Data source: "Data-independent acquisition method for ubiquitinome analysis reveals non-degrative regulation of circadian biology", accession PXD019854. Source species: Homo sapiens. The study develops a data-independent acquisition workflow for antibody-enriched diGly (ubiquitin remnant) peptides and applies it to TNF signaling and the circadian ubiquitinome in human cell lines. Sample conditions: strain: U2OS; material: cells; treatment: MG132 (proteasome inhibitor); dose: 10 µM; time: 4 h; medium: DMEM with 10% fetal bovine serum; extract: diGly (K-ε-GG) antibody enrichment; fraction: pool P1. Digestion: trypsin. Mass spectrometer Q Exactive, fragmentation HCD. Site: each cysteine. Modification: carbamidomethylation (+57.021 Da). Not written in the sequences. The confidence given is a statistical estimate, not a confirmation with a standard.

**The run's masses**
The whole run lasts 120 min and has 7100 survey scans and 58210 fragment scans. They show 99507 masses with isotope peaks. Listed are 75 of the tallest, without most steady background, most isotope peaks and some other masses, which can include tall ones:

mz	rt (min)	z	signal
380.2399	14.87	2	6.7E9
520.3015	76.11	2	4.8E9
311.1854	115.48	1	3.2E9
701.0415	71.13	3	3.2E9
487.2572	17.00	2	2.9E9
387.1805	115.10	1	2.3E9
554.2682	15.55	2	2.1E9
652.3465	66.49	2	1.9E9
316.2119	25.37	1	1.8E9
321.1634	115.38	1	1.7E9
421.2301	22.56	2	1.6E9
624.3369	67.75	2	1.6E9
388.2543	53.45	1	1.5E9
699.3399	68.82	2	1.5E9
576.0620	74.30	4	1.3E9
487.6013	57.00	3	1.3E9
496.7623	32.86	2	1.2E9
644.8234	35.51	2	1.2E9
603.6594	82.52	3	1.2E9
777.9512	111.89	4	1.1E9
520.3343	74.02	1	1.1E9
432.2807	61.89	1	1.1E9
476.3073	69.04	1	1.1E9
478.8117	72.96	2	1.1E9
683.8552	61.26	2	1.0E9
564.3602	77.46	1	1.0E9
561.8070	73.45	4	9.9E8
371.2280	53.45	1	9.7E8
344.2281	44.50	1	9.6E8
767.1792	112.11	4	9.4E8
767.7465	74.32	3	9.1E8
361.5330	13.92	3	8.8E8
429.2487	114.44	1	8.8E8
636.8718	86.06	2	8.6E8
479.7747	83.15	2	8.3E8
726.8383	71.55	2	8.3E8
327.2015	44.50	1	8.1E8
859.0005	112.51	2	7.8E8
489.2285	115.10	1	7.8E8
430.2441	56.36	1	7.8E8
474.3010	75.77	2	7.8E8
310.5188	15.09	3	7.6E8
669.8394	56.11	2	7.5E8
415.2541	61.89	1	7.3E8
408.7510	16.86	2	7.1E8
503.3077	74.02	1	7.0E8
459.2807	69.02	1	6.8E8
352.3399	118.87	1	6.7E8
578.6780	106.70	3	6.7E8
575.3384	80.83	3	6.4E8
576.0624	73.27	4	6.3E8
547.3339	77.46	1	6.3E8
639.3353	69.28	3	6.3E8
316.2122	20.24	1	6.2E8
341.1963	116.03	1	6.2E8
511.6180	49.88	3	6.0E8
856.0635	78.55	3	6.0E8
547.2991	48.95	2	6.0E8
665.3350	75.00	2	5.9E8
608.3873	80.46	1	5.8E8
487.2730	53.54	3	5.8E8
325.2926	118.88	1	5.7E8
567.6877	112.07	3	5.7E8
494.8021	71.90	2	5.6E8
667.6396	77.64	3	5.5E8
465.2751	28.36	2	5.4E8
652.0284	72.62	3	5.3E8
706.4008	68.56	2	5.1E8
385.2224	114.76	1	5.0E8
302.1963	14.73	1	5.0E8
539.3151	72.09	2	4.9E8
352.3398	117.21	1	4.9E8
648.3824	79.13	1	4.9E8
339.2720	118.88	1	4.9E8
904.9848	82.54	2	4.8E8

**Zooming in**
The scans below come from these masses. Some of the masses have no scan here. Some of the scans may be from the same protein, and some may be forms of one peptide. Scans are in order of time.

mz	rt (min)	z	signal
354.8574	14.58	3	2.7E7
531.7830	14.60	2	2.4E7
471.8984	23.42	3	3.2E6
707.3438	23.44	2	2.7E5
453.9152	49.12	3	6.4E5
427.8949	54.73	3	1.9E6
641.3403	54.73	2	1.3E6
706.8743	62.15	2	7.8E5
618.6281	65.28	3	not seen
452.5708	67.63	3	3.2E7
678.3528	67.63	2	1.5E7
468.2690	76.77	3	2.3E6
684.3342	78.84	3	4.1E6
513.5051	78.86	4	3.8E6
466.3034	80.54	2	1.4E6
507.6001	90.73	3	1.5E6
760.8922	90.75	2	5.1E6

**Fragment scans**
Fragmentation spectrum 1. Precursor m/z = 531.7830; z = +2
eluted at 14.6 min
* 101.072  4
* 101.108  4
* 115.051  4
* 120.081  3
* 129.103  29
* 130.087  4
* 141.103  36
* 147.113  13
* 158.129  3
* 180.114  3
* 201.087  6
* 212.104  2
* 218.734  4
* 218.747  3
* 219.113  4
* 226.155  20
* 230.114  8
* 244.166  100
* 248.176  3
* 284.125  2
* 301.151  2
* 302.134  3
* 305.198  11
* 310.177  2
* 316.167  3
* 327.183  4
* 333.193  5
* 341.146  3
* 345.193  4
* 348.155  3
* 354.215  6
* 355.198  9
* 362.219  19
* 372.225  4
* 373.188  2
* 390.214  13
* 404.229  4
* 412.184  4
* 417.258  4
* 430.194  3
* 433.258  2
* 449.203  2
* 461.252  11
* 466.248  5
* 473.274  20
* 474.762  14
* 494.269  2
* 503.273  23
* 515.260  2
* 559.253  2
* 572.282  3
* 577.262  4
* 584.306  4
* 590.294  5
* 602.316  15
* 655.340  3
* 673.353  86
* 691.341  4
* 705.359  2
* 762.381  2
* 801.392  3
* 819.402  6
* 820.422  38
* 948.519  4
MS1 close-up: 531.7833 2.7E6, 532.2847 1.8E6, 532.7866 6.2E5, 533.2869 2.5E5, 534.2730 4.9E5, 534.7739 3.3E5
Best match: K(gg)FAETQPK [0.99]
From: Elongation factor 1-gamma (EEF1G, P26641)
Ion assignments:
* 101.072  4 = imm Q
* 101.108  4 = imm K
* 115.051  4 = ?
* 120.081  3 = imm F
* 129.103  29 = y1-H2O
* 130.087  4 = y1-NH3
* 141.103  36 = ?
* 147.113  13 = y1
* 158.129  3 = ?
* 180.114  3 = ?
* 201.087  6 = int AE
* 212.104  2 = int TQ-H2O
* 218.734  4 = ?
* 218.747  3 = ?
* 219.113  4 = int FA
* 226.155  20 = y2-H2O
* 230.114  8 = int TQ
* 244.166  100 = y2
* 248.176  3 = ?
* 284.125  2 = int AET-H2O
* 301.151  2 = ?
* 302.134  3 = int AET
* 305.198  11 = ?
* 310.177  2 = ?
* 316.167  3 = ?
* 327.183  4 = ?
* 333.193  5 = ?
* 341.146  3 = ?
* 345.193  4 = ?
* 348.155  3 = int FAE
* 354.215  6 = y3-H2O
* 355.198  9 = y3-NH3
* 362.219  19 = a2
* 372.225  4 = y3
* 373.188  2 = b2-NH3
* 390.214  13 = b2
* 404.229  4 = ?
* 412.184  4 = ?
* 417.258  4 = ?
* 430.194  3 = int AETQ
* 433.258  2 = a3
* 449.203  2 = int FAET
* 461.252  11 = b3
* 466.248  5 = ?
* 473.274  20 = y4
* 474.762  14 = ?
* 494.269  2 = ?
* 503.273  23 = ?
* 515.260  2 = ?
* 559.253  2 = ?
* 572.282  3 = b4-H2O
* 577.262  4 = ?
* 584.306  4 = y5-H2O
* 590.294  5 = b4
* 602.316  15 = y5
* 655.340  3 = y6-H2O
* 673.353  86 = y6
* 691.341  4 = b5
* 705.359  2 = ?
* 762.381  2 = ?
* 801.392  3 = b6-H2O
* 819.402  6 = b6
* 820.422  38 = y7
* 948.519  4 = ?

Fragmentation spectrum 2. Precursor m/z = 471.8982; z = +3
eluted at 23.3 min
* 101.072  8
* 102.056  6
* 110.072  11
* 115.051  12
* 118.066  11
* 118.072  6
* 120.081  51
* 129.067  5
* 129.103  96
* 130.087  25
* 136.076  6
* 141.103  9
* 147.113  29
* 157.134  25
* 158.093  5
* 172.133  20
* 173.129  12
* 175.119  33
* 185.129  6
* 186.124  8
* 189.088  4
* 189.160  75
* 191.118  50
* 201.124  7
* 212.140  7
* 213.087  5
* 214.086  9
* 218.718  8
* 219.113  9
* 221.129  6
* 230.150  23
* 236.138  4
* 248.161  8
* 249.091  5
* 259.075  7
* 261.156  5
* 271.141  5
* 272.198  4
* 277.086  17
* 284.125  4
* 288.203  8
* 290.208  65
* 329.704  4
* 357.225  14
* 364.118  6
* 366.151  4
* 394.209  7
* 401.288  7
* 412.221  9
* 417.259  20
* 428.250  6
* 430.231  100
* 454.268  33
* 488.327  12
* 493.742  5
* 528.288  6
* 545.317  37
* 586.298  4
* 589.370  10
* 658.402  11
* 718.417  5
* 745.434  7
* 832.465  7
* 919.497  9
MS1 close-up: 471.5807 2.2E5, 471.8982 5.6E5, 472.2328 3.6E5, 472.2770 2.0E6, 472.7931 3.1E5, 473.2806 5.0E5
Best match: AFM(ox)ESSSLQK(gg)R [0.99]
From: Tectonic-like complex member MKS1 (MKS1, Q9NXB0)
Ion assignments:
* 101.072  8 = imm Q
* 102.056  6 = imm E
* 110.072  11 = ?
* 115.051  12 = ?
* 118.066  11 = ?
* 118.072  6 = ?
* 120.081  51 = imm F
* 129.067  5 = ?
* 129.103  96 = ?
* 130.087  25 = ?
* 136.076  6 = ?
* 141.103  9 = ?
* 147.113  29 = ?
* 157.134  25 = ?
* 158.093  5 = y1-NH3
* 172.133  20 = ?
* 173.129  12 = ?
* 175.119  33 = y1
* 185.129  6 = ?
* 186.124  8 = ?
* 189.088  4 = ?
* 189.160  75 = ?
* 191.118  50 = a2
* 201.124  7 = ?
* 212.140  7 = ?
* 213.087  5 = ?
* 214.086  9 = ?
* 218.718  8 = ?
* 219.113  9 = b2
* 221.129  6 = ?
* 230.150  23 = ?
* 236.138  4 = ?
* 248.161  8 = ?
* 249.091  5 = ?
* 259.075  7 = ?
* 261.156  5 = ?
* 271.141  5 = ?
* 272.198  4 = ?
* 277.086  17 = ?
* 284.125  4 = ?
* 288.203  8 = ?
* 290.208  65 = ?
* 329.704  4 = y4++
* 357.225  14 = ?
* 364.118  6 = int M(ox)ES
* 366.151  4 = b3
* 394.209  7 = ?
* 401.288  7 = ?
* 412.221  9 = ?
* 417.259  20 = y2
* 428.250  6 = ?
* 430.231  100 = ?
* 454.268  33 = ?
* 488.327  12 = ?
* 493.742  5 = ?
* 528.288  6 = y3-NH3
* 545.317  37 = y3
* 586.298  4 = ?
* 589.370  10 = ?
* 658.402  11 = y4
* 718.417  5 = ?
* 745.434  7 = y5
* 832.465  7 = y6
* 919.497  9 = y7

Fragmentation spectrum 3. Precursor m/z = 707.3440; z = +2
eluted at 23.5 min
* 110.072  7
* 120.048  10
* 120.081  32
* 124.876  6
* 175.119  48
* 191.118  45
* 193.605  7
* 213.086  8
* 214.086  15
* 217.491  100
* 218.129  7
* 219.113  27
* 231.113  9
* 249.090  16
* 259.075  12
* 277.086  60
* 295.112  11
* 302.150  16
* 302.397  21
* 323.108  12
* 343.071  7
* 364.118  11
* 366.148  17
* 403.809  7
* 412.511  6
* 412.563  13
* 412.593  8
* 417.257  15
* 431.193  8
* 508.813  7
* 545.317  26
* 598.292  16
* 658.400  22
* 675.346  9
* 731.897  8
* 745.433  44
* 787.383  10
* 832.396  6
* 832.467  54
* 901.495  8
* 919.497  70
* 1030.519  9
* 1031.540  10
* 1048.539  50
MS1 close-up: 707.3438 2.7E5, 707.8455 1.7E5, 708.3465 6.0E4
Same neutral mass as scan 2, at another charge and at about the same time. Recurring here: scan 2's b3, y1, y2, y3, y4, y5, y6 and y7.
Best match: AFM(ox)ESSSLQK(gg)R [0.99]
From: Tectonic-like complex member MKS1 (MKS1, Q9NXB0)
Ion assignments:
* 110.072  7 = ?
* 120.048  10 = ?
* 120.081  32 = imm F
* 124.876  6 = ?
* 175.119  48 = y1
* 191.118  45 = a2
* 193.605  7 = ?
* 213.086  8 = ?
* 214.086  15 = ?
* 217.491  100 = ?
* 218.129  7 = ?
* 219.113  27 = b2
* 231.113  9 = ?
* 249.090  16 = int M(ox)E-CO
* 259.075  12 = int M(ox)E-H2O
* 277.086  60 = int M(ox)E
* 295.112  11 = int FM(ox)
* 302.150  16 = b3-CH4SO
* 302.397  21 = ?
* 323.108  12 = ?
* 343.071  7 = ?
* 364.118  11 = int M(ox)ES
* 366.148  17 = b3
* 403.809  7 = ?
* 412.511  6 = ?
* 412.563  13 = ?
* 412.593  8 = ?
* 417.257  15 = y2
* 431.193  8 = b4-CH4SO
* 508.813  7 = ?
* 545.317  26 = y3
* 598.292  16 = y9++
* 658.400  22 = y4
* 675.346  9 = precursor-CH4SO++
* 731.897  8 = ?
* 745.433  44 = y5
* 787.383  10 = ?
* 832.396  6 = ?
* 832.467  54 = y6
* 901.495  8 = y7-H2O
* 919.497  70 = y7
* 1030.519  9 = ?
* 1031.540  10 = ?
* 1048.539  50 = y8

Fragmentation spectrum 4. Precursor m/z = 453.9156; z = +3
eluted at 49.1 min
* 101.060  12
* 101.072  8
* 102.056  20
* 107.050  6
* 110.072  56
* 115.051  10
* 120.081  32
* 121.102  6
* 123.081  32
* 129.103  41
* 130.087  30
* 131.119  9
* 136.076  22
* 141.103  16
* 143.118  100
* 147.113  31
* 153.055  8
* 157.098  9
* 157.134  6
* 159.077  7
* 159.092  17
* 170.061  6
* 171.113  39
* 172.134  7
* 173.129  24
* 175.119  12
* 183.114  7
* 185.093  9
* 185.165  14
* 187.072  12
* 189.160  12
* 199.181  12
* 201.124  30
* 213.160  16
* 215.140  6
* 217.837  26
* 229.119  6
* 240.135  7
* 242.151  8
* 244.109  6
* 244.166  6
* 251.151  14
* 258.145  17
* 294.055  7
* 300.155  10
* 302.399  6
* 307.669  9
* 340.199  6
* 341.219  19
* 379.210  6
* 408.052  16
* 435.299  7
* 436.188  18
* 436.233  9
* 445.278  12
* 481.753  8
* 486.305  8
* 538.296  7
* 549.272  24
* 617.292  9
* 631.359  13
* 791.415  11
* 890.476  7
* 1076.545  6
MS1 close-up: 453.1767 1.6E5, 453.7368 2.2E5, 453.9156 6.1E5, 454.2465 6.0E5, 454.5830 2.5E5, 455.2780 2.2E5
Best match: AVLGEVK(gg)LCEK [0.99]
From: Elongation factor 1-gamma (EEF1G, P26641)
Ion assignments:
* 101.060  12 = ?
* 101.072  8 = ?
* 102.056  20 = imm E
* 107.050  6 = ?
* 110.072  56 = ?
* 115.051  10 = ?
* 120.081  32 = ?
* 121.102  6 = ?
* 123.081  32 = ?
* 129.103  41 = y1-H2O
* 130.087  30 = y1-NH3
* 131.119  9 = ?
* 136.076  22 = ?
* 141.103  16 = ?
* 143.118  100 = a2
* 147.113  31 = y1
* 153.055  8 = ?
* 157.098  9 = ?
* 157.134  6 = ?
* 159.077  7 = ?
* 159.092  17 = ?
* 170.061  6 = ?
* 171.113  39 = b2
* 172.134  7 = ?
* 173.129  24 = ?
* 175.119  12 = ?
* 183.114  7 = ?
* 185.093  9 = ?
* 185.165  14 = ?
* 187.072  12 = ?
* 189.160  12 = ?
* 199.181  12 = ?
* 201.124  30 = ?
* 213.160  16 = ?
* 215.140  6 = ?
* 217.837  26 = ?
* 229.119  6 = ?
* 240.135  7 = ?
* 242.151  8 = ?
* 244.109  6 = ?
* 244.166  6 = ?
* 251.151  14 = ?
* 258.145  17 = y2-H2O
* 294.055  7 = ?
* 300.155  10 = int LGE
* 302.399  6 = ?
* 307.669  9 = ?
* 340.199  6 = ?
* 341.219  19 = b4
* 379.210  6 = ?
* 408.052  16 = ?
* 435.299  7 = ?
* 436.188  18 = y3
* 436.233  9 = ?
* 445.278  12 = ?
* 481.753  8 = ?
* 486.305  8 = ?
* 538.296  7 = ?
* 549.272  24 = y4
* 617.292  9 = ?
* 631.359  13 = ?
* 791.415  11 = y5
* 890.476  7 = y6
* 1076.545  6 = y8

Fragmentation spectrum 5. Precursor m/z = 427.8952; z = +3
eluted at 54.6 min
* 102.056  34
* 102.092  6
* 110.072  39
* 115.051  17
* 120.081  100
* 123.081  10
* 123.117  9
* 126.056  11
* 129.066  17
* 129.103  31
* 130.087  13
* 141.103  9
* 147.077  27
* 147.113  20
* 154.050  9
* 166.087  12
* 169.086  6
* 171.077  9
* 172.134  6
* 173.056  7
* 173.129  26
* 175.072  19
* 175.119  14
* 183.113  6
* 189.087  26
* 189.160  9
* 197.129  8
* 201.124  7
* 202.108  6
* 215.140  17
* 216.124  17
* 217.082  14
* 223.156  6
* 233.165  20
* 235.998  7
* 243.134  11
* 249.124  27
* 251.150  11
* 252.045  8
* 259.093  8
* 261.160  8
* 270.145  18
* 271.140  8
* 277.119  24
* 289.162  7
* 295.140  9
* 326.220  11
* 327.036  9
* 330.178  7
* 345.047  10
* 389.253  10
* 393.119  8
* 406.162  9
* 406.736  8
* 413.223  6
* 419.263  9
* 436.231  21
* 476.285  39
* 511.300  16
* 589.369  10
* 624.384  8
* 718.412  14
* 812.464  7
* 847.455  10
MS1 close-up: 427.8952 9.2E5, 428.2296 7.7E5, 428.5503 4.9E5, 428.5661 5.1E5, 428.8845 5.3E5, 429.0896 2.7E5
Best match: SSIFEEISK(gg)K [0.99]
From: Spatacsin (SPG11, Q96JI7)
Ion assignments:
* 102.056  34 = imm E
* 102.092  6 = ?
* 110.072  39 = ?
* 115.051  17 = ?
* 120.081  100 = imm F
* 123.081  10 = ?
* 123.117  9 = ?
* 126.056  11 = ?
* 129.066  17 = ?
* 129.103  31 = y1-H2O
* 130.087  13 = y1-NH3
* 141.103  9 = ?
* 147.077  27 = a2
* 147.113  20 = y1
* 154.050  9 = ?
* 166.087  12 = ?
* 169.086  6 = ?
* 171.077  9 = ?
* 172.134  6 = ?
* 173.056  7 = ?
* 173.129  26 = ?
* 175.072  19 = b2
* 175.119  14 = ?
* 183.113  6 = ?
* 189.087  26 = ?
* 189.160  9 = ?
* 197.129  8 = ?
* 201.124  7 = ?
* 202.108  6 = ?
* 215.140  17 = ?
* 216.124  17 = ?
* 217.082  14 = ?
* 223.156  6 = ?
* 233.165  20 = ?
* 235.998  7 = ?
* 243.134  11 = ?
* 249.124  27 = ?
* 251.150  11 = ?
* 252.045  8 = ?
* 259.093  8 = ?
* 261.160  8 = ?
* 270.145  18 = b3-H2O
* 271.140  8 = ?
* 277.119  24 = ?
* 289.162  7 = ?
* 295.140  9 = ?
* 326.220  11 = ?
* 327.036  9 = ?
* 330.178  7 = ?
* 345.047  10 = ?
* 389.253  10 = y2
* 393.119  8 = ?
* 406.162  9 = int FEE
* 406.736  8 = ?
* 413.223  6 = ?
* 419.263  9 = ?
* 436.231  21 = ?
* 476.285  39 = y3
* 511.300  16 = ?
* 589.369  10 = y4
* 624.384  8 = ?
* 718.412  14 = y5
* 812.464  7 = ?
* 847.455  10 = y6

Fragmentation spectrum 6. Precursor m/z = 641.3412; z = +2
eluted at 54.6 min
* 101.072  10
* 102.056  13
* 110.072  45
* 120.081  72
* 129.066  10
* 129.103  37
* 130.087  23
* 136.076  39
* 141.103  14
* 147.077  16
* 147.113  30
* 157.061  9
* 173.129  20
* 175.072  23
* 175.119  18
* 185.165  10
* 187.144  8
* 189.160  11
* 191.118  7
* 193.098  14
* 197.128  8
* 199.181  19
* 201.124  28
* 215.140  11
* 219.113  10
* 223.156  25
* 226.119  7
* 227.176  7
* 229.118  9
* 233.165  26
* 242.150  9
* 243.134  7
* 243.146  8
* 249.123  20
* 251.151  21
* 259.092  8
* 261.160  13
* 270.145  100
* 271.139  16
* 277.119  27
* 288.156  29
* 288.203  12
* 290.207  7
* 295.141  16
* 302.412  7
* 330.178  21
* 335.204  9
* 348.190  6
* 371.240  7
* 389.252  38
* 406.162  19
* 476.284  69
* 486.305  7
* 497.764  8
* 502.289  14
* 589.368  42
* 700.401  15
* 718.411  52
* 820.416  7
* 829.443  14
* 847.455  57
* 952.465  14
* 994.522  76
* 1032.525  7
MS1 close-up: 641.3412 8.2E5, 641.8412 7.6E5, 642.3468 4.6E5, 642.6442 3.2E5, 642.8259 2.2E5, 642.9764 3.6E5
Same neutral mass as scan 5, at another charge and at about the same time. The peaks in common include that scan's b2, y1, y2, y3, y4, y5 and y6.
Best match: SSIFEEISK(gg)K [0.99]
From: Spatacsin (SPG11, Q96JI7)
Ion assignments:
* 101.072  10 = ?
* 102.056  13 = imm E
* 110.072  45 = ?
* 120.081  72 = imm F
* 129.066  10 = ?
* 129.103  37 = y1-H2O
* 130.087  23 = y1-NH3
* 136.076  39 = ?
* 141.103  14 = ?
* 147.077  16 = a2
* 147.113  30 = y1
* 157.061  9 = b2-H2O
* 173.129  20 = int SI-CO
* 175.072  23 = b2
* 175.119  18 = ?
* 185.165  10 = ?
* 187.144  8 = ?
* 189.160  11 = ?
* 191.118  7 = ?
* 193.098  14 = ?
* 197.128  8 = ?
* 199.181  19 = ?
* 201.124  28 = int SI
* 215.140  11 = int EI-CO
* 219.113  10 = ?
* 223.156  25 = ?
* 226.119  7 = ?
* 227.176  7 = ?
* 229.118  9 = ?
* 233.165  26 = int IF-CO
* 242.150  9 = ?
* 243.134  7 = int EI
* 243.146  8 = ?
* 249.123  20 = int FE-CO
* 251.151  21 = ?
* 259.092  8 = int EE
* 261.160  13 = int IF
* 270.145  100 = b3-H2O
* 271.139  16 = ?
* 277.119  27 = int FE
* 288.156  29 = b3
* 288.203  12 = ?
* 290.207  7 = ?
* 295.141  16 = ?
* 302.412  7 = ?
* 330.178  21 = int SK(gg)
* 335.204  9 = ?
* 348.190  6 = int SIF
* 371.240  7 = y2-H2O
* 389.252  38 = y2
* 406.162  19 = int FEE
* 476.284  69 = y3
* 486.305  7 = ?
* 497.764  8 = y7++
* 502.289  14 = ?
* 589.368  42 = y4
* 700.401  15 = y5-H2O
* 718.411  52 = y5
* 820.416  7 = ?
* 829.443  14 = y6-H2O
* 847.455  57 = y6
* 952.465  14 = ?
* 994.522  76 = y7
* 1032.525  7 = ?

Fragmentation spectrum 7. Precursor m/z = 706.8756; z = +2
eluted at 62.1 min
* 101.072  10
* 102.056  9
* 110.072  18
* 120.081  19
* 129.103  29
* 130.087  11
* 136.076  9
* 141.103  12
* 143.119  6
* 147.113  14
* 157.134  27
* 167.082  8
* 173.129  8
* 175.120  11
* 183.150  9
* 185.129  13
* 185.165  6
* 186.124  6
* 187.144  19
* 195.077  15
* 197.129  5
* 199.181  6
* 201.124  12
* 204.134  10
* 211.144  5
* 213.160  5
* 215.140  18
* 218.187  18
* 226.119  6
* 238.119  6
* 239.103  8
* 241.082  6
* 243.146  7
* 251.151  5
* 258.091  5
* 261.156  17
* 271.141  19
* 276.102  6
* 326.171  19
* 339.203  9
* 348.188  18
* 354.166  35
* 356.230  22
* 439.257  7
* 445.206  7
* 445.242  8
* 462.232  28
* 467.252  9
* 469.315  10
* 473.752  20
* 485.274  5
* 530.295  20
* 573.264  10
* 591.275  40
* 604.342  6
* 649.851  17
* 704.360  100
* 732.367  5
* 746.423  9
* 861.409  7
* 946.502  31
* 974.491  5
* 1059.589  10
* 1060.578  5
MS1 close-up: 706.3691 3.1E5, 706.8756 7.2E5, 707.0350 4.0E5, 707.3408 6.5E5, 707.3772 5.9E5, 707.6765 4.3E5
Best match: (pyro)-QEILK(gg)LENSGGK [0.99]
From: Tectonic-like complex member MKS1 (MKS1, Q9NXB0)
Ion assignments:
* 101.072  10 = imm Q
* 102.056  9 = imm E
* 110.072  18 = ?
* 120.081  19 = ?
* 129.103  29 = y1-H2O
* 130.087  11 = y1-NH3
* 136.076  9 = ?
* 141.103  12 = ?
* 143.119  6 = ?
* 147.113  14 = y1
* 157.134  27 = ?
* 167.082  8 = ?
* 173.129  8 = ?
* 175.120  11 = ?
* 183.150  9 = ?
* 185.129  13 = ?
* 185.165  6 = ?
* 186.124  6 = y2-H2O
* 187.144  19 = ?
* 195.077  15 = ?
* 197.129  5 = ?
* 199.181  6 = ?
* 201.124  12 = ?
* 204.134  10 = y2
* 211.144  5 = ?
* 213.160  5 = ?
* 215.140  18 = ?
* 218.187  18 = ?
* 226.119  6 = ?
* 238.119  6 = ?
* 239.103  8 = ?
* 241.082  6 = b2
* 243.146  7 = y3-H2O
* 251.151  5 = ?
* 258.091  5 = ?
* 261.156  17 = y3
* 271.141  19 = ?
* 276.102  6 = ?
* 326.171  19 = a3
* 339.203  9 = ?
* 348.188  18 = y4
* 354.166  35 = b3
* 356.230  22 = int LK(gg)
* 439.257  7 = a4
* 445.206  7 = y5-NH3
* 445.242  8 = ?
* 462.232  28 = y5
* 467.252  9 = b4
* 469.315  10 = int ILK(gg)
* 473.752  20 = y8++
* 485.274  5 = int K(gg)LE
* 530.295  20 = y9++
* 573.264  10 = y6-H2O
* 591.275  40 = y6
* 604.342  6 = ?
* 649.851  17 = ?
* 704.360  100 = y7
* 732.367  5 = ?
* 746.423  9 = ?
* 861.409  7 = ?
* 946.502  31 = y8
* 974.491  5 = ?
* 1059.589  10 = y9
* 1060.578  5 = ?

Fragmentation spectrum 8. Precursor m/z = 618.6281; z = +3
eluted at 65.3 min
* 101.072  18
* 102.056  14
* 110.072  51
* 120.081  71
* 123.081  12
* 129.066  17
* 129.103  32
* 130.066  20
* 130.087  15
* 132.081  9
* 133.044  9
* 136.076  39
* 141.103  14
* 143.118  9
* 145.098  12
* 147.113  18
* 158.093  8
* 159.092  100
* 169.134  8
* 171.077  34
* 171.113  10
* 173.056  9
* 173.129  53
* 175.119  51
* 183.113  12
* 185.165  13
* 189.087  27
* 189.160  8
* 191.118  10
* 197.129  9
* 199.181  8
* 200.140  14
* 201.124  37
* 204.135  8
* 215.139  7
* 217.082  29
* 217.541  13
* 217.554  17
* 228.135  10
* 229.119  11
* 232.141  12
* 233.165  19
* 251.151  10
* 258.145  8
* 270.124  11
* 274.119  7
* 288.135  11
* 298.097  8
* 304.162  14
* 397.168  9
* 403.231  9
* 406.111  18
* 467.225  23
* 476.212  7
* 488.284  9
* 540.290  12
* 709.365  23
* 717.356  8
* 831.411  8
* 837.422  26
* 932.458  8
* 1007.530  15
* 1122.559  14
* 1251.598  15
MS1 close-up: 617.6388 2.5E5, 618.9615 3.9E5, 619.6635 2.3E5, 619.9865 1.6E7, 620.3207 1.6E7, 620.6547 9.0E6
Best match: TDWTVEDGLQK(gg)YER [0.99]
From: BLOC-2 complex member HPS3 (HPS3, Q969F9)
Ion assignments:
* 101.072  18 = imm Q
* 102.056  14 = imm E
* 110.072  51 = ?
* 120.081  71 = ?
* 123.081  12 = ?
* 129.066  17 = ?
* 129.103  32 = ?
* 130.066  20 = ?
* 130.087  15 = ?
* 132.081  9 = ?
* 133.044  9 = ?
* 136.076  39 = imm Y
* 141.103  14 = ?
* 143.118  9 = ?
* 145.098  12 = ?
* 147.113  18 = ?
* 158.093  8 = y1-NH3
* 159.092  100 = imm W
* 169.134  8 = ?
* 171.077  34 = ?
* 171.113  10 = ?
* 173.056  9 = ?
* 173.129  53 = ?
* 175.119  51 = y1
* 183.113  12 = ?
* 185.165  13 = ?
* 189.087  27 = a2
* 189.160  8 = ?
* 191.118  10 = ?
* 197.129  9 = ?
* 199.181  8 = ?
* 200.140  14 = ?
* 201.124  37 = ?
* 204.135  8 = ?
* 215.139  7 = ?
* 217.082  29 = b2
* 217.541  13 = ?
* 217.554  17 = ?
* 228.135  10 = ?
* 229.119  11 = ?
* 232.141  12 = ?
* 233.165  19 = ?
* 251.151  10 = ?
* 258.145  8 = ?
* 270.124  11 = ?
* 274.119  7 = ?
* 288.135  11 = ?
* 298.097  8 = ?
* 304.162  14 = y2
* 397.168  9 = ?
* 403.231  9 = ?
* 406.111  18 = ?
* 467.225  23 = y3
* 476.212  7 = ?
* 488.284  9 = ?
* 540.290  12 = ?
* 709.365  23 = y4
* 717.356  8 = y11-H2O++
* 831.411  8 = ?
* 837.422  26 = y5
* 932.458  8 = ?
* 1007.530  15 = y7
* 1122.559  14 = y8
* 1251.598  15 = y9

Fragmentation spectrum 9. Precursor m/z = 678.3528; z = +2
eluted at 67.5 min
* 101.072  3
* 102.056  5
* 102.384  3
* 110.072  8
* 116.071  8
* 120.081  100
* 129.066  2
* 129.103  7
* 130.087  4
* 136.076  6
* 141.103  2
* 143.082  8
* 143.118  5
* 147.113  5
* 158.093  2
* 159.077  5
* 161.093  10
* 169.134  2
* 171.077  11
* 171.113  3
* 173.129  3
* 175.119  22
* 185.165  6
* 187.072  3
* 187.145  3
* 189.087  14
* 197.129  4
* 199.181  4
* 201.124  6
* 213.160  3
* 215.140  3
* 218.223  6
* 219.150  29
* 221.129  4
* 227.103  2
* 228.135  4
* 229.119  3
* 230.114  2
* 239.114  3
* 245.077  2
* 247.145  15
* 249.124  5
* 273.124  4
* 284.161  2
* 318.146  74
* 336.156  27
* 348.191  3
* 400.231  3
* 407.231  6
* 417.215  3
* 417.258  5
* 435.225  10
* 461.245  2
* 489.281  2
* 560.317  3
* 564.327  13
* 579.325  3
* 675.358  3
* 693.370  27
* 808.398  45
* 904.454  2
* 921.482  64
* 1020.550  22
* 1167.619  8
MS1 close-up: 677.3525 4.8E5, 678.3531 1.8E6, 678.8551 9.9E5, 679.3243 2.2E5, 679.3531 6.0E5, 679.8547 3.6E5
Best match: STFVLDEFK(gg)R [0.99]
From: Elongation factor 1-gamma (EEF1G, P26641)
Ion assignments:
* 101.072  3 = ?
* 102.056  5 = imm E
* 102.384  3 = ?
* 110.072  8 = ?
* 116.071  8 = ?
* 120.081  100 = imm F
* 129.066  2 = ?
* 129.103  7 = ?
* 130.087  4 = ?
* 136.076  6 = ?
* 141.103  2 = ?
* 143.082  8 = ?
* 143.118  5 = ?
* 147.113  5 = ?
* 158.093  2 = y1-NH3
* 159.077  5 = ?
* 161.093  10 = a2
* 169.134  2 = ?
* 171.077  11 = b2-H2O
* 171.113  3 = ?
* 173.129  3 = ?
* 175.119  22 = y1
* 185.165  6 = int VL-CO
* 187.072  3 = ?
* 187.145  3 = ?
* 189.087  14 = b2
* 197.129  4 = ?
* 199.181  4 = ?
* 201.124  6 = int LD-CO
* 213.160  3 = int VL
* 215.140  3 = ?
* 218.223  6 = ?
* 219.150  29 = int FV-CO
* 221.129  4 = int TF-CO
* 227.103  2 = ?
* 228.135  4 = ?
* 229.119  3 = int LD
* 230.114  2 = ?
* 239.114  3 = ?
* 245.077  2 = int DE
* 247.145  15 = int FV
* 249.124  5 = int TF
* 273.124  4 = ?
* 284.161  2 = ?
* 318.146  74 = b3-H2O
* 336.156  27 = b3
* 348.191  3 = int TFV
* 400.231  3 = y2-NH3
* 407.231  6 = a4
* 417.215  3 = b4-H2O
* 417.258  5 = y2
* 435.225  10 = b4
* 461.245  2 = y6++
* 489.281  2 = ?
* 560.317  3 = ?
* 564.327  13 = y3
* 579.325  3 = ?
* 675.358  3 = y4-H2O
* 693.370  27 = y4
* 808.398  45 = y5
* 904.454  2 = y6-NH3
* 921.482  64 = y6
* 1020.550  22 = y7
* 1167.619  8 = y8

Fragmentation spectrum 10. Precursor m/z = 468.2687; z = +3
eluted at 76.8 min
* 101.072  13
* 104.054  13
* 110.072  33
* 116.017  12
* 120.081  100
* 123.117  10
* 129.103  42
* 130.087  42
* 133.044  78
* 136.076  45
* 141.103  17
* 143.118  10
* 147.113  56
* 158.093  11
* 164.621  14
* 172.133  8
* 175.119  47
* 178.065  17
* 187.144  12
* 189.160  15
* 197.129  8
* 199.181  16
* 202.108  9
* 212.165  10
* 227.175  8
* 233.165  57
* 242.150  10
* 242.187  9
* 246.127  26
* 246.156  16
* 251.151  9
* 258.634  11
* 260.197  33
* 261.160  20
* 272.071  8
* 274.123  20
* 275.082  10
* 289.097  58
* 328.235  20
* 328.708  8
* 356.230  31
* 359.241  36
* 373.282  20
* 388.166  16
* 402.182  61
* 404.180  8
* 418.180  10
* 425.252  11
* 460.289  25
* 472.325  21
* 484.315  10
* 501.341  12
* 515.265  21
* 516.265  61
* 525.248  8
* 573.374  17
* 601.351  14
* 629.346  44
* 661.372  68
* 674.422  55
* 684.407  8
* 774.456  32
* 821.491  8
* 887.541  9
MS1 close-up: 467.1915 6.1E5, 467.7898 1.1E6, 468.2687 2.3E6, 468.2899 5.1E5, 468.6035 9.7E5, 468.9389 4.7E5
Best match: K(gg)LCILCQILK [0.99]
From: Spatacsin (SPG11, Q96JI7)
Ion assignments:
* 101.072  13 = imm Q
* 104.054  13 = ?
* 110.072  33 = ?
* 116.017  12 = ?
* 120.081  100 = ?
* 123.117  10 = ?
* 129.103  42 = y1-H2O
* 130.087  42 = y1-NH3
* 133.044  78 = imm C(cam)
* 136.076  45 = ?
* 141.103  17 = ?
* 143.118  10 = ?
* 147.113  56 = y1
* 158.093  11 = ?
* 164.621  14 = ?
* 172.133  8 = ?
* 175.119  47 = ?
* 178.065  17 = ?
* 187.144  12 = y3++
* 189.160  15 = ?
* 197.129  8 = ?
* 199.181  16 = ?
* 202.108  9 = ?
* 212.165  10 = ?
* 227.175  8 = ?
* 233.165  57 = ?
* 242.150  10 = ?
* 242.187  9 = y2-H2O
* 246.127  26 = ?
* 246.156  16 = ?
* 251.151  9 = ?
* 258.634  11 = b3++
* 260.197  33 = y2
* 261.160  20 = ?
* 272.071  8 = ?
* 274.123  20 = ?
* 275.082  10 = ?
* 289.097  58 = ?
* 328.235  20 = a2
* 328.708  8 = ?
* 356.230  31 = b2
* 359.241  36 = ?
* 373.282  20 = y3
* 388.166  16 = ?
* 402.182  61 = int LCQ
* 404.180  8 = ?
* 418.180  10 = ?
* 425.252  11 = ?
* 460.289  25 = ?
* 472.325  21 = ?
* 484.315  10 = y4-NH3
* 501.341  12 = y4
* 515.265  21 = int ILCQ
* 516.265  61 = b3
* 525.248  8 = ?
* 573.374  17 = ?
* 601.351  14 = a4
* 629.346  44 = b4
* 661.372  68 = y5
* 674.422  55 = ?
* 684.407  8 = ?
* 774.456  32 = y6
* 821.491  8 = ?
* 887.541  9 = y7

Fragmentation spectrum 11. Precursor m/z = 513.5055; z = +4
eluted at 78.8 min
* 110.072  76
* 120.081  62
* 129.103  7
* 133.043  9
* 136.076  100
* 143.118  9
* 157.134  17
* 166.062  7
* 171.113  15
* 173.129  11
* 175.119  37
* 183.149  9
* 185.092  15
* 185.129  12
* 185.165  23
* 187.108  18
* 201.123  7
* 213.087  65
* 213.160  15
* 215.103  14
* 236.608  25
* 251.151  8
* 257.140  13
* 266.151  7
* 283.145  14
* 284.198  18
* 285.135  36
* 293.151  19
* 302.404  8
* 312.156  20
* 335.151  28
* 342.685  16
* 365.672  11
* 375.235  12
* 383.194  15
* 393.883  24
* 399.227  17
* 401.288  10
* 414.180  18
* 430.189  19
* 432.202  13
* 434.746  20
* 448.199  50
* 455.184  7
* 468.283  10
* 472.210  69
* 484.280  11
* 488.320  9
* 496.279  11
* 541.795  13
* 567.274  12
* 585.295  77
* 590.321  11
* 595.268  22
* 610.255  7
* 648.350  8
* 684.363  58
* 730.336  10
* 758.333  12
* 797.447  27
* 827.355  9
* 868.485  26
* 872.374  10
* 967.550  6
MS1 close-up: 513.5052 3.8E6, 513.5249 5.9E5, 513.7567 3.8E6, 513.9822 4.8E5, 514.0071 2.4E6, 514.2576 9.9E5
Best match: YFHFYNPDVALVLHCR [0.99]
From: Spatacsin (SPG11, Q96JI7)
Ion assignments:
* 110.072  76 = imm H
* 120.081  62 = imm F
* 129.103  7 = ?
* 133.043  9 = imm C(cam)
* 136.076  100 = imm Y
* 143.118  9 = int VA-CO
* 157.134  17 = int AL-CO
* 166.062  7 = ?
* 171.113  15 = int VA
* 173.129  11 = ?
* 175.119  37 = y1
* 183.149  9 = ?
* 185.092  15 = int PD-CO
* 185.129  12 = int AL
* 185.165  23 = int LV-CO
* 187.108  18 = int DV-CO
* 201.123  7 = ?
* 213.087  65 = int PD
* 213.160  15 = int LV
* 215.103  14 = int DV
* 236.608  25 = y3++
* 251.151  8 = int LH
* 257.140  13 = int FH-CO
* 266.151  7 = ?
* 283.145  14 = a2
* 284.198  18 = int VAL
* 285.135  36 = int FH
* 293.151  19 = y4++
* 302.404  8 = ?
* 312.156  20 = int PDV
* 335.151  28 = y2
* 342.685  16 = y5++
* 365.672  11 = ?
* 375.235  12 = ?
* 383.194  15 = int PDVA
* 393.883  24 = y10+++
* 399.227  17 = y6++
* 401.288  10 = ?
* 414.180  18 = ?
* 430.189  19 = b3-H2O
* 432.202  13 = int FHF
* 434.746  20 = y7++
* 448.199  50 = b3
* 455.184  7 = y3-NH3
* 468.283  10 = ?
* 472.210  69 = y3
* 484.280  11 = y8++
* 488.320  9 = ?
* 496.279  11 = int PDVAL
* 541.795  13 = y9++
* 567.274  12 = a4
* 585.295  77 = y4
* 590.321  11 = y10++
* 595.268  22 = b4
* 610.255  7 = ?
* 648.350  8 = ?
* 684.363  58 = y5
* 730.336  10 = a5
* 758.333  12 = b5
* 797.447  27 = y6
* 827.355  9 = ?
* 868.485  26 = y7
* 872.374  10 = b6
* 967.550  6 = y8

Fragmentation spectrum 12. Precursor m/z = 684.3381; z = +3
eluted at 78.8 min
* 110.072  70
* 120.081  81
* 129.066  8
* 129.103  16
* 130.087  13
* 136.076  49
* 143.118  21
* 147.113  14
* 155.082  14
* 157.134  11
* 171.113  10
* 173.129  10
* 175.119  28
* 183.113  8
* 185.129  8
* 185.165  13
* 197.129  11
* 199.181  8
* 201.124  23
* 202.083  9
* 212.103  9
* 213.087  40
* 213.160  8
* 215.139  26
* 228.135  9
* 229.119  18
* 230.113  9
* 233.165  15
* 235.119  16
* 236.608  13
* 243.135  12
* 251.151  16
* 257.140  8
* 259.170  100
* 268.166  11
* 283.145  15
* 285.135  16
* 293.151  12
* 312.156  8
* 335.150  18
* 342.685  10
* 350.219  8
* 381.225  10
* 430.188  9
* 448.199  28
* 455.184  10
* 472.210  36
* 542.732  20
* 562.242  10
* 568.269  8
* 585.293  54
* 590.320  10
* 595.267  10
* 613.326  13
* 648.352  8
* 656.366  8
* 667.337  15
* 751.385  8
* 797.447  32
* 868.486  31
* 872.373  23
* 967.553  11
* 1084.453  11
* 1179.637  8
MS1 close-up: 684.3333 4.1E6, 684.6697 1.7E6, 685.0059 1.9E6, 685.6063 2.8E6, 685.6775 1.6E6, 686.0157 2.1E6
Same neutral mass as scan 11, in a different charge state and at about the same time. Recurring here: scan 11's y3++, y4, y4++, y5++, y6, y7, y8 and y10++.
Best match: YFHFYNPDVALVLHCR [0.99]
From: Spatacsin (SPG11, Q96JI7)
Ion assignments:
* 110.072  70 = imm H
* 120.081  81 = imm F
* 129.066  8 = ?
* 129.103  16 = ?
* 130.087  13 = ?
* 136.076  49 = imm Y
* 143.118  21 = int VA-CO
* 147.113  14 = ?
* 155.082  14 = ?
* 157.134  11 = int AL-CO
* 171.113  10 = int VA
* 173.129  10 = ?
* 175.119  28 = y1
* 183.113  8 = ?
* 185.129  8 = int AL
* 185.165  13 = int LV-CO
* 197.129  11 = ?
* 199.181  8 = ?
* 201.124  23 = ?
* 202.083  9 = ?
* 212.103  9 = int NP
* 213.087  40 = int PD
* 213.160  8 = int LV
* 215.139  26 = ?
* 228.135  9 = ?
* 229.119  18 = ?
* 230.113  9 = ?
* 233.165  15 = ?
* 235.119  16 = ?
* 236.608  13 = y3++
* 243.135  12 = ?
* 251.151  16 = int LH
* 257.140  8 = int FH-CO
* 259.170  100 = ?
* 268.166  11 = ?
* 283.145  15 = a2
* 285.135  16 = int FH
* 293.151  12 = y4++
* 312.156  8 = int PDV
* 335.150  18 = y2
* 342.685  10 = y5++
* 350.219  8 = int VLH
* 381.225  10 = ?
* 430.188  9 = b3-H2O
* 448.199  28 = b3
* 455.184  10 = y3-NH3
* 472.210  36 = y3
* 542.732  20 = b8++
* 562.242  10 = int HFYN
* 568.269  8 = y4-NH3
* 585.293  54 = y4
* 590.320  10 = y10++
* 595.267  10 = b4
* 613.326  13 = ?
* 648.352  8 = ?
* 656.366  8 = ?
* 667.337  15 = y5-NH3
* 751.385  8 = ?
* 797.447  32 = y6
* 868.486  31 = y7
* 872.373  23 = b6
* 967.553  11 = y8
* 1084.453  11 = b8
* 1179.637  8 = y10

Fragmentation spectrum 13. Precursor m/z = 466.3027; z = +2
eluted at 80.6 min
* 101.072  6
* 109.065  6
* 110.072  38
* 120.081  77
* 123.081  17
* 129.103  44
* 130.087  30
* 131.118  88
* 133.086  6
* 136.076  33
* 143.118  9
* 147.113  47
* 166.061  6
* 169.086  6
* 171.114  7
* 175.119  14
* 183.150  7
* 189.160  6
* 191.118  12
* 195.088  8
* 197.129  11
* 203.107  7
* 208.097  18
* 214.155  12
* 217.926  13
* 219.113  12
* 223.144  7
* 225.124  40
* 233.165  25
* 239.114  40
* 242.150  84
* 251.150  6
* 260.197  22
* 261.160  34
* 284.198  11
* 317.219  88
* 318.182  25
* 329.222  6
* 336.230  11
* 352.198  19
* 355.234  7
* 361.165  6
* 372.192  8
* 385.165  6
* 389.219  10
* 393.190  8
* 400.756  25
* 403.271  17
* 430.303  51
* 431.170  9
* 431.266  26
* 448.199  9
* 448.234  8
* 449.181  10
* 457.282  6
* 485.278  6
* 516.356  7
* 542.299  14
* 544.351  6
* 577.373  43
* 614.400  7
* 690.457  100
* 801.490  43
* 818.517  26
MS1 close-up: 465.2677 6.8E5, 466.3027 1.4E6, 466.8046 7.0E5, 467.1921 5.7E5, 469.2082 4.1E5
Best match: IQLFIGLK [0.99]
From: BLOC-2 complex member HPS3 (HPS3, Q969F9)
Ion assignments:
* 101.072  6 = imm Q
* 109.065  6 = ?
* 110.072  38 = ?
* 120.081  77 = imm F
* 123.081  17 = ?
* 129.103  44 = y1-H2O
* 130.087  30 = y1-NH3
* 131.118  88 = ?
* 133.086  6 = ?
* 136.076  33 = ?
* 143.118  9 = int IG-CO
* 147.113  47 = y1
* 166.061  6 = ?
* 169.086  6 = ?
* 171.114  7 = int IG
* 175.119  14 = ?
* 183.150  7 = ?
* 189.160  6 = ?
* 191.118  12 = ?
* 195.088  8 = ?
* 197.129  11 = ?
* 203.107  7 = ?
* 208.097  18 = ?
* 214.155  12 = a2
* 217.926  13 = ?
* 219.113  12 = ?
* 223.144  7 = ?
* 225.124  40 = b2-NH3
* 233.165  25 = int LF-CO
* 239.114  40 = ?
* 242.150  84 = b2
* 251.150  6 = ?
* 260.197  22 = y2
* 261.160  34 = int LF
* 284.198  11 = int IGL
* 317.219  88 = y3
* 318.182  25 = int FIG
* 329.222  6 = ?
* 336.230  11 = ?
* 352.198  19 = ?
* 355.234  7 = b3
* 361.165  6 = ?
* 372.192  8 = ?
* 385.165  6 = ?
* 389.219  10 = int QLF
* 393.190  8 = ?
* 400.756  25 = ?
* 403.271  17 = ?
* 430.303  51 = y4
* 431.170  9 = ?
* 431.266  26 = int LFIG
* 448.199  9 = ?
* 448.234  8 = ?
* 449.181  10 = ?
* 457.282  6 = ?
* 485.278  6 = b4-NH3
* 516.356  7 = ?
* 542.299  14 = ?
* 544.351  6 = ?
* 577.373  43 = y5
* 614.400  7 = ?
* 690.457  100 = y6
* 801.490  43 = y7-NH3
* 818.517  26 = y7

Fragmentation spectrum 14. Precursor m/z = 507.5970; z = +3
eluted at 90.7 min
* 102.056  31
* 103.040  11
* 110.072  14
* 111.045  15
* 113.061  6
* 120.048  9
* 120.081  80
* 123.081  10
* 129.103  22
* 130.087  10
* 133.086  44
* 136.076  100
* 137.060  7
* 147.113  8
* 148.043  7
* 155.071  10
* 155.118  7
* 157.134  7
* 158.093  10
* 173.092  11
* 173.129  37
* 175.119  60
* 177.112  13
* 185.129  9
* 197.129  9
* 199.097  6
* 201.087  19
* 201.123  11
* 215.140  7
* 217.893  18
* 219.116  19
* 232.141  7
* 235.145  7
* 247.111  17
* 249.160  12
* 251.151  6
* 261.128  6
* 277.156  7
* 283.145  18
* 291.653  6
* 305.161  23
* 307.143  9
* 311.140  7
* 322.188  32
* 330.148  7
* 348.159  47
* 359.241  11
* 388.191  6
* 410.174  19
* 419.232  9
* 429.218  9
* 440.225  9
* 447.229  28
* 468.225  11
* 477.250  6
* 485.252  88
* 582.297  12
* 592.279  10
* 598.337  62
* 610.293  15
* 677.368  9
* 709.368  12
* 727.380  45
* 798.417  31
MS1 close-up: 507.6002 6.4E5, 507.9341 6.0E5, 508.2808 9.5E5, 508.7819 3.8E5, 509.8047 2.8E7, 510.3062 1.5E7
Best match: SLM(ox)VYIAEIYFR [0.90]
From: Condensin-2 complex subunit G2 (NCAPG2, Q86XI2)
Ion assignments:
* 102.056  31 = imm E
* 103.040  11 = ?
* 110.072  14 = ?
* 111.045  15 = ?
* 113.061  6 = ?
* 120.048  9 = ?
* 120.081  80 = imm F
* 123.081  10 = ?
* 129.103  22 = ?
* 130.087  10 = ?
* 133.086  44 = ?
* 136.076  100 = imm Y
* 137.060  7 = ?
* 147.113  8 = ?
* 148.043  7 = ?
* 155.071  10 = ?
* 155.118  7 = ?
* 157.134  7 = int IA-CO
* 158.093  10 = y1-NH3
* 173.092  11 = int AE-CO
* 173.129  37 = a2
* 175.119  60 = y1
* 177.112  13 = ?
* 185.129  9 = int IA
* 197.129  9 = ?
* 199.097  6 = ?
* 201.087  19 = int AE
* 201.123  11 = b2
* 215.140  7 = ?
* 217.893  18 = ?
* 219.116  19 = int M(ox)V-CO
* 232.141  7 = ?
* 235.145  7 = ?
* 247.111  17 = int M(ox)V
* 249.160  12 = int YI-CO
* 251.151  6 = ?
* 261.128  6 = int LM(ox)
* 277.156  7 = int YI
* 283.145  18 = int YF-CO
* 291.653  6 = ?
* 305.161  23 = y2-NH3
* 307.143  9 = ?
* 311.140  7 = int YF
* 322.188  32 = y2
* 330.148  7 = b3-H2O
* 348.159  47 = b3
* 359.241  11 = ?
* 388.191  6 = ?
* 410.174  19 = int M(ox)VY
* 419.232  9 = a4
* 429.218  9 = b4-H2O
* 440.225  9 = ?
* 447.229  28 = b4
* 468.225  11 = y3-NH3
* 477.250  6 = ?
* 485.252  88 = y3
* 582.297  12 = a5
* 592.279  10 = b5-H2O
* 598.337  62 = y4
* 610.293  15 = b5
* 677.368  9 = ?
* 709.368  12 = y5-H2O
* 727.380  45 = y5
* 798.417  31 = y6

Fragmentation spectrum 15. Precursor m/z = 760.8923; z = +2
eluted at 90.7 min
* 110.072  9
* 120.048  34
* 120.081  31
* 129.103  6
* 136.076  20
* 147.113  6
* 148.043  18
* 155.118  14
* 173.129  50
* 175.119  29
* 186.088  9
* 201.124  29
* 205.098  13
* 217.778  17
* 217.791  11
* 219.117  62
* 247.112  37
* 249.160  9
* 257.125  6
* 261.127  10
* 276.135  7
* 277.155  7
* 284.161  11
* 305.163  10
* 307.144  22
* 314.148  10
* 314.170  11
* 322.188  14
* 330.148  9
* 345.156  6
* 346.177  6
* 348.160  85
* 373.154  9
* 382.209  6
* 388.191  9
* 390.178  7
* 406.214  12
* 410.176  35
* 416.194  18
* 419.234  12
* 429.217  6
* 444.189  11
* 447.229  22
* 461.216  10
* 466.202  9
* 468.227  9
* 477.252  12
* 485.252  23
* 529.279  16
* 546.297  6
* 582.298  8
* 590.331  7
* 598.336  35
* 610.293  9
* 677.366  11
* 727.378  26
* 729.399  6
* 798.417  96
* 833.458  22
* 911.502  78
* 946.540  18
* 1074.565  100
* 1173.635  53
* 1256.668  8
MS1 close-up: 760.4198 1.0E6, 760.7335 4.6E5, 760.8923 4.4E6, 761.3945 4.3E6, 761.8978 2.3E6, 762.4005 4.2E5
The same neutral mass as scan 14, at another charge and at about the same time. Shared peaks include that scan's b4, b5, y1, y2, y3, y4, y5 and y6.
Best match: SLM(ox)VYIAEIYFR [0.99]
From: Condensin-2 complex subunit G2 (NCAPG2, Q86XI2)
Ion assignments:
* 110.072  9 = ?
* 120.048  34 = ?
* 120.081  31 = imm F
* 129.103  6 = ?
* 136.076  20 = imm Y
* 147.113  6 = ?
* 148.043  18 = ?
* 155.118  14 = ?
* 173.129  50 = a2
* 175.119  29 = y1
* 186.088  9 = ?
* 201.124  29 = b2
* 205.098  13 = ?
* 217.778  17 = ?
* 217.791  11 = ?
* 219.117  62 = int M(ox)V-CO
* 247.112  37 = int M(ox)V
* 249.160  9 = int YI-CO
* 257.125  6 = ?
* 261.127  10 = int LM(ox)
* 276.135  7 = ?
* 277.155  7 = int YI
* 284.161  11 = b3-CH4SO
* 305.163  10 = y2-NH3
* 307.144  22 = ?
* 314.148  10 = ?
* 314.170  11 = int IAE
* 322.188  14 = y2
* 330.148  9 = b3-H2O
* 345.156  6 = ?
* 346.177  6 = ?
* 348.160  85 = b3
* 373.154  9 = ?
* 382.209  6 = ?
* 388.191  9 = ?
* 390.178  7 = ?
* 406.214  12 = ?
* 410.176  35 = int M(ox)VY
* 416.194  18 = ?
* 419.234  12 = a4
* 429.217  6 = b4-H2O
* 444.189  11 = ?
* 447.229  22 = b4
* 461.216  10 = ?
* 466.202  9 = ?
* 468.227  9 = y3-NH3
* 477.252  12 = ?
* 485.252  23 = y3
* 529.279  16 = ?
* 546.297  6 = b5-CH4SO
* 582.298  8 = a5
* 590.331  7 = ?
* 598.336  35 = y4
* 610.293  9 = b5
* 677.366  11 = ?
* 727.378  26 = y5
* 729.399  6 = ?
* 798.417  96 = y6
* 833.458  22 = ?
* 911.502  78 = y7
* 946.540  18 = ?
* 1074.565  100 = y8
* 1173.635  53 = y9
* 1256.668  8 = y10-CH4SO
Likely interfering peptide: FGANAILGVSLAVCK/2 at m/z 760.42, with y1 147.113, b2 205.098, b3 276.135, y2 307.144, b4 390.178, y3 406.214, b5 461.216, y4 477.252, y5 590.331, y6 677.366, y8 833.458, y9 946.540

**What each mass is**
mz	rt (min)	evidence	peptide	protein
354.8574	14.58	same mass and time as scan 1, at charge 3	K(gg)FAETQPK	EEF1G
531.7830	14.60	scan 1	K(gg)FAETQPK	EEF1G
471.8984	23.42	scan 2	AFM(ox)ESSSLQK(gg)R	MKS1
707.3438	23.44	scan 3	AFM(ox)ESSSLQK(gg)R	MKS1
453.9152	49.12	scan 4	AVLGEVK(gg)LCEK	EEF1G
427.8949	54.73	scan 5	SSIFEEISK(gg)K	SPG11
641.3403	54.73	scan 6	SSIFEEISK(gg)K	SPG11
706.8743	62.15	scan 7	(pyro)-QEILK(gg)LENSGGK	MKS1
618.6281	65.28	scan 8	TDWTVEDGLQK(gg)YER	HPS3
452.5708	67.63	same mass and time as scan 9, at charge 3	STFVLDEFK(gg)R	EEF1G
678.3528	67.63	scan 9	STFVLDEFK(gg)R	EEF1G
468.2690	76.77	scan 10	K(gg)LCILCQILK	SPG11
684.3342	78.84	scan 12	YFHFYNPDVALVLHCR	SPG11
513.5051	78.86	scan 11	YFHFYNPDVALVLHCR	SPG11
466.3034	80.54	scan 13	IQLFIGLK	HPS3
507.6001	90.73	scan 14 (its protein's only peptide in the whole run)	SLM(ox)VYIAEIYFR	NCAPG2 (rests on one peptide)
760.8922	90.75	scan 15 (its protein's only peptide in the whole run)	SLM(ox)VYIAEIYFR	NCAPG2 (rests on one peptide)

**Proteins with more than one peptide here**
- Scans 1, 4 and 9: 3 peptides of Elongation factor 1-gamma (EEF1G, P26641). These scans cover residues 202-212, 220-227 and 286-295 of its 437 residues.
- Scans 2, 3 and 7: 2 peptides of Tectonic-like complex member MKS1 (MKS1, Q9NXB0). These scans cover residues 109-120 and 498-508 of its 559 residues.
- Scans 5, 6, 10, 11 and 12: 3 peptides of Spatacsin (SPG11, Q96JI7). These scans cover residues 1641-1650, 1900-1915 and 2375-2384 of its 2443 residues.
- Scans 8 and 13: 2 peptides of BLOC-2 complex member HPS3 (HPS3, Q969F9). These scans cover residues 429-436 and 591-604 of its 1004 residues.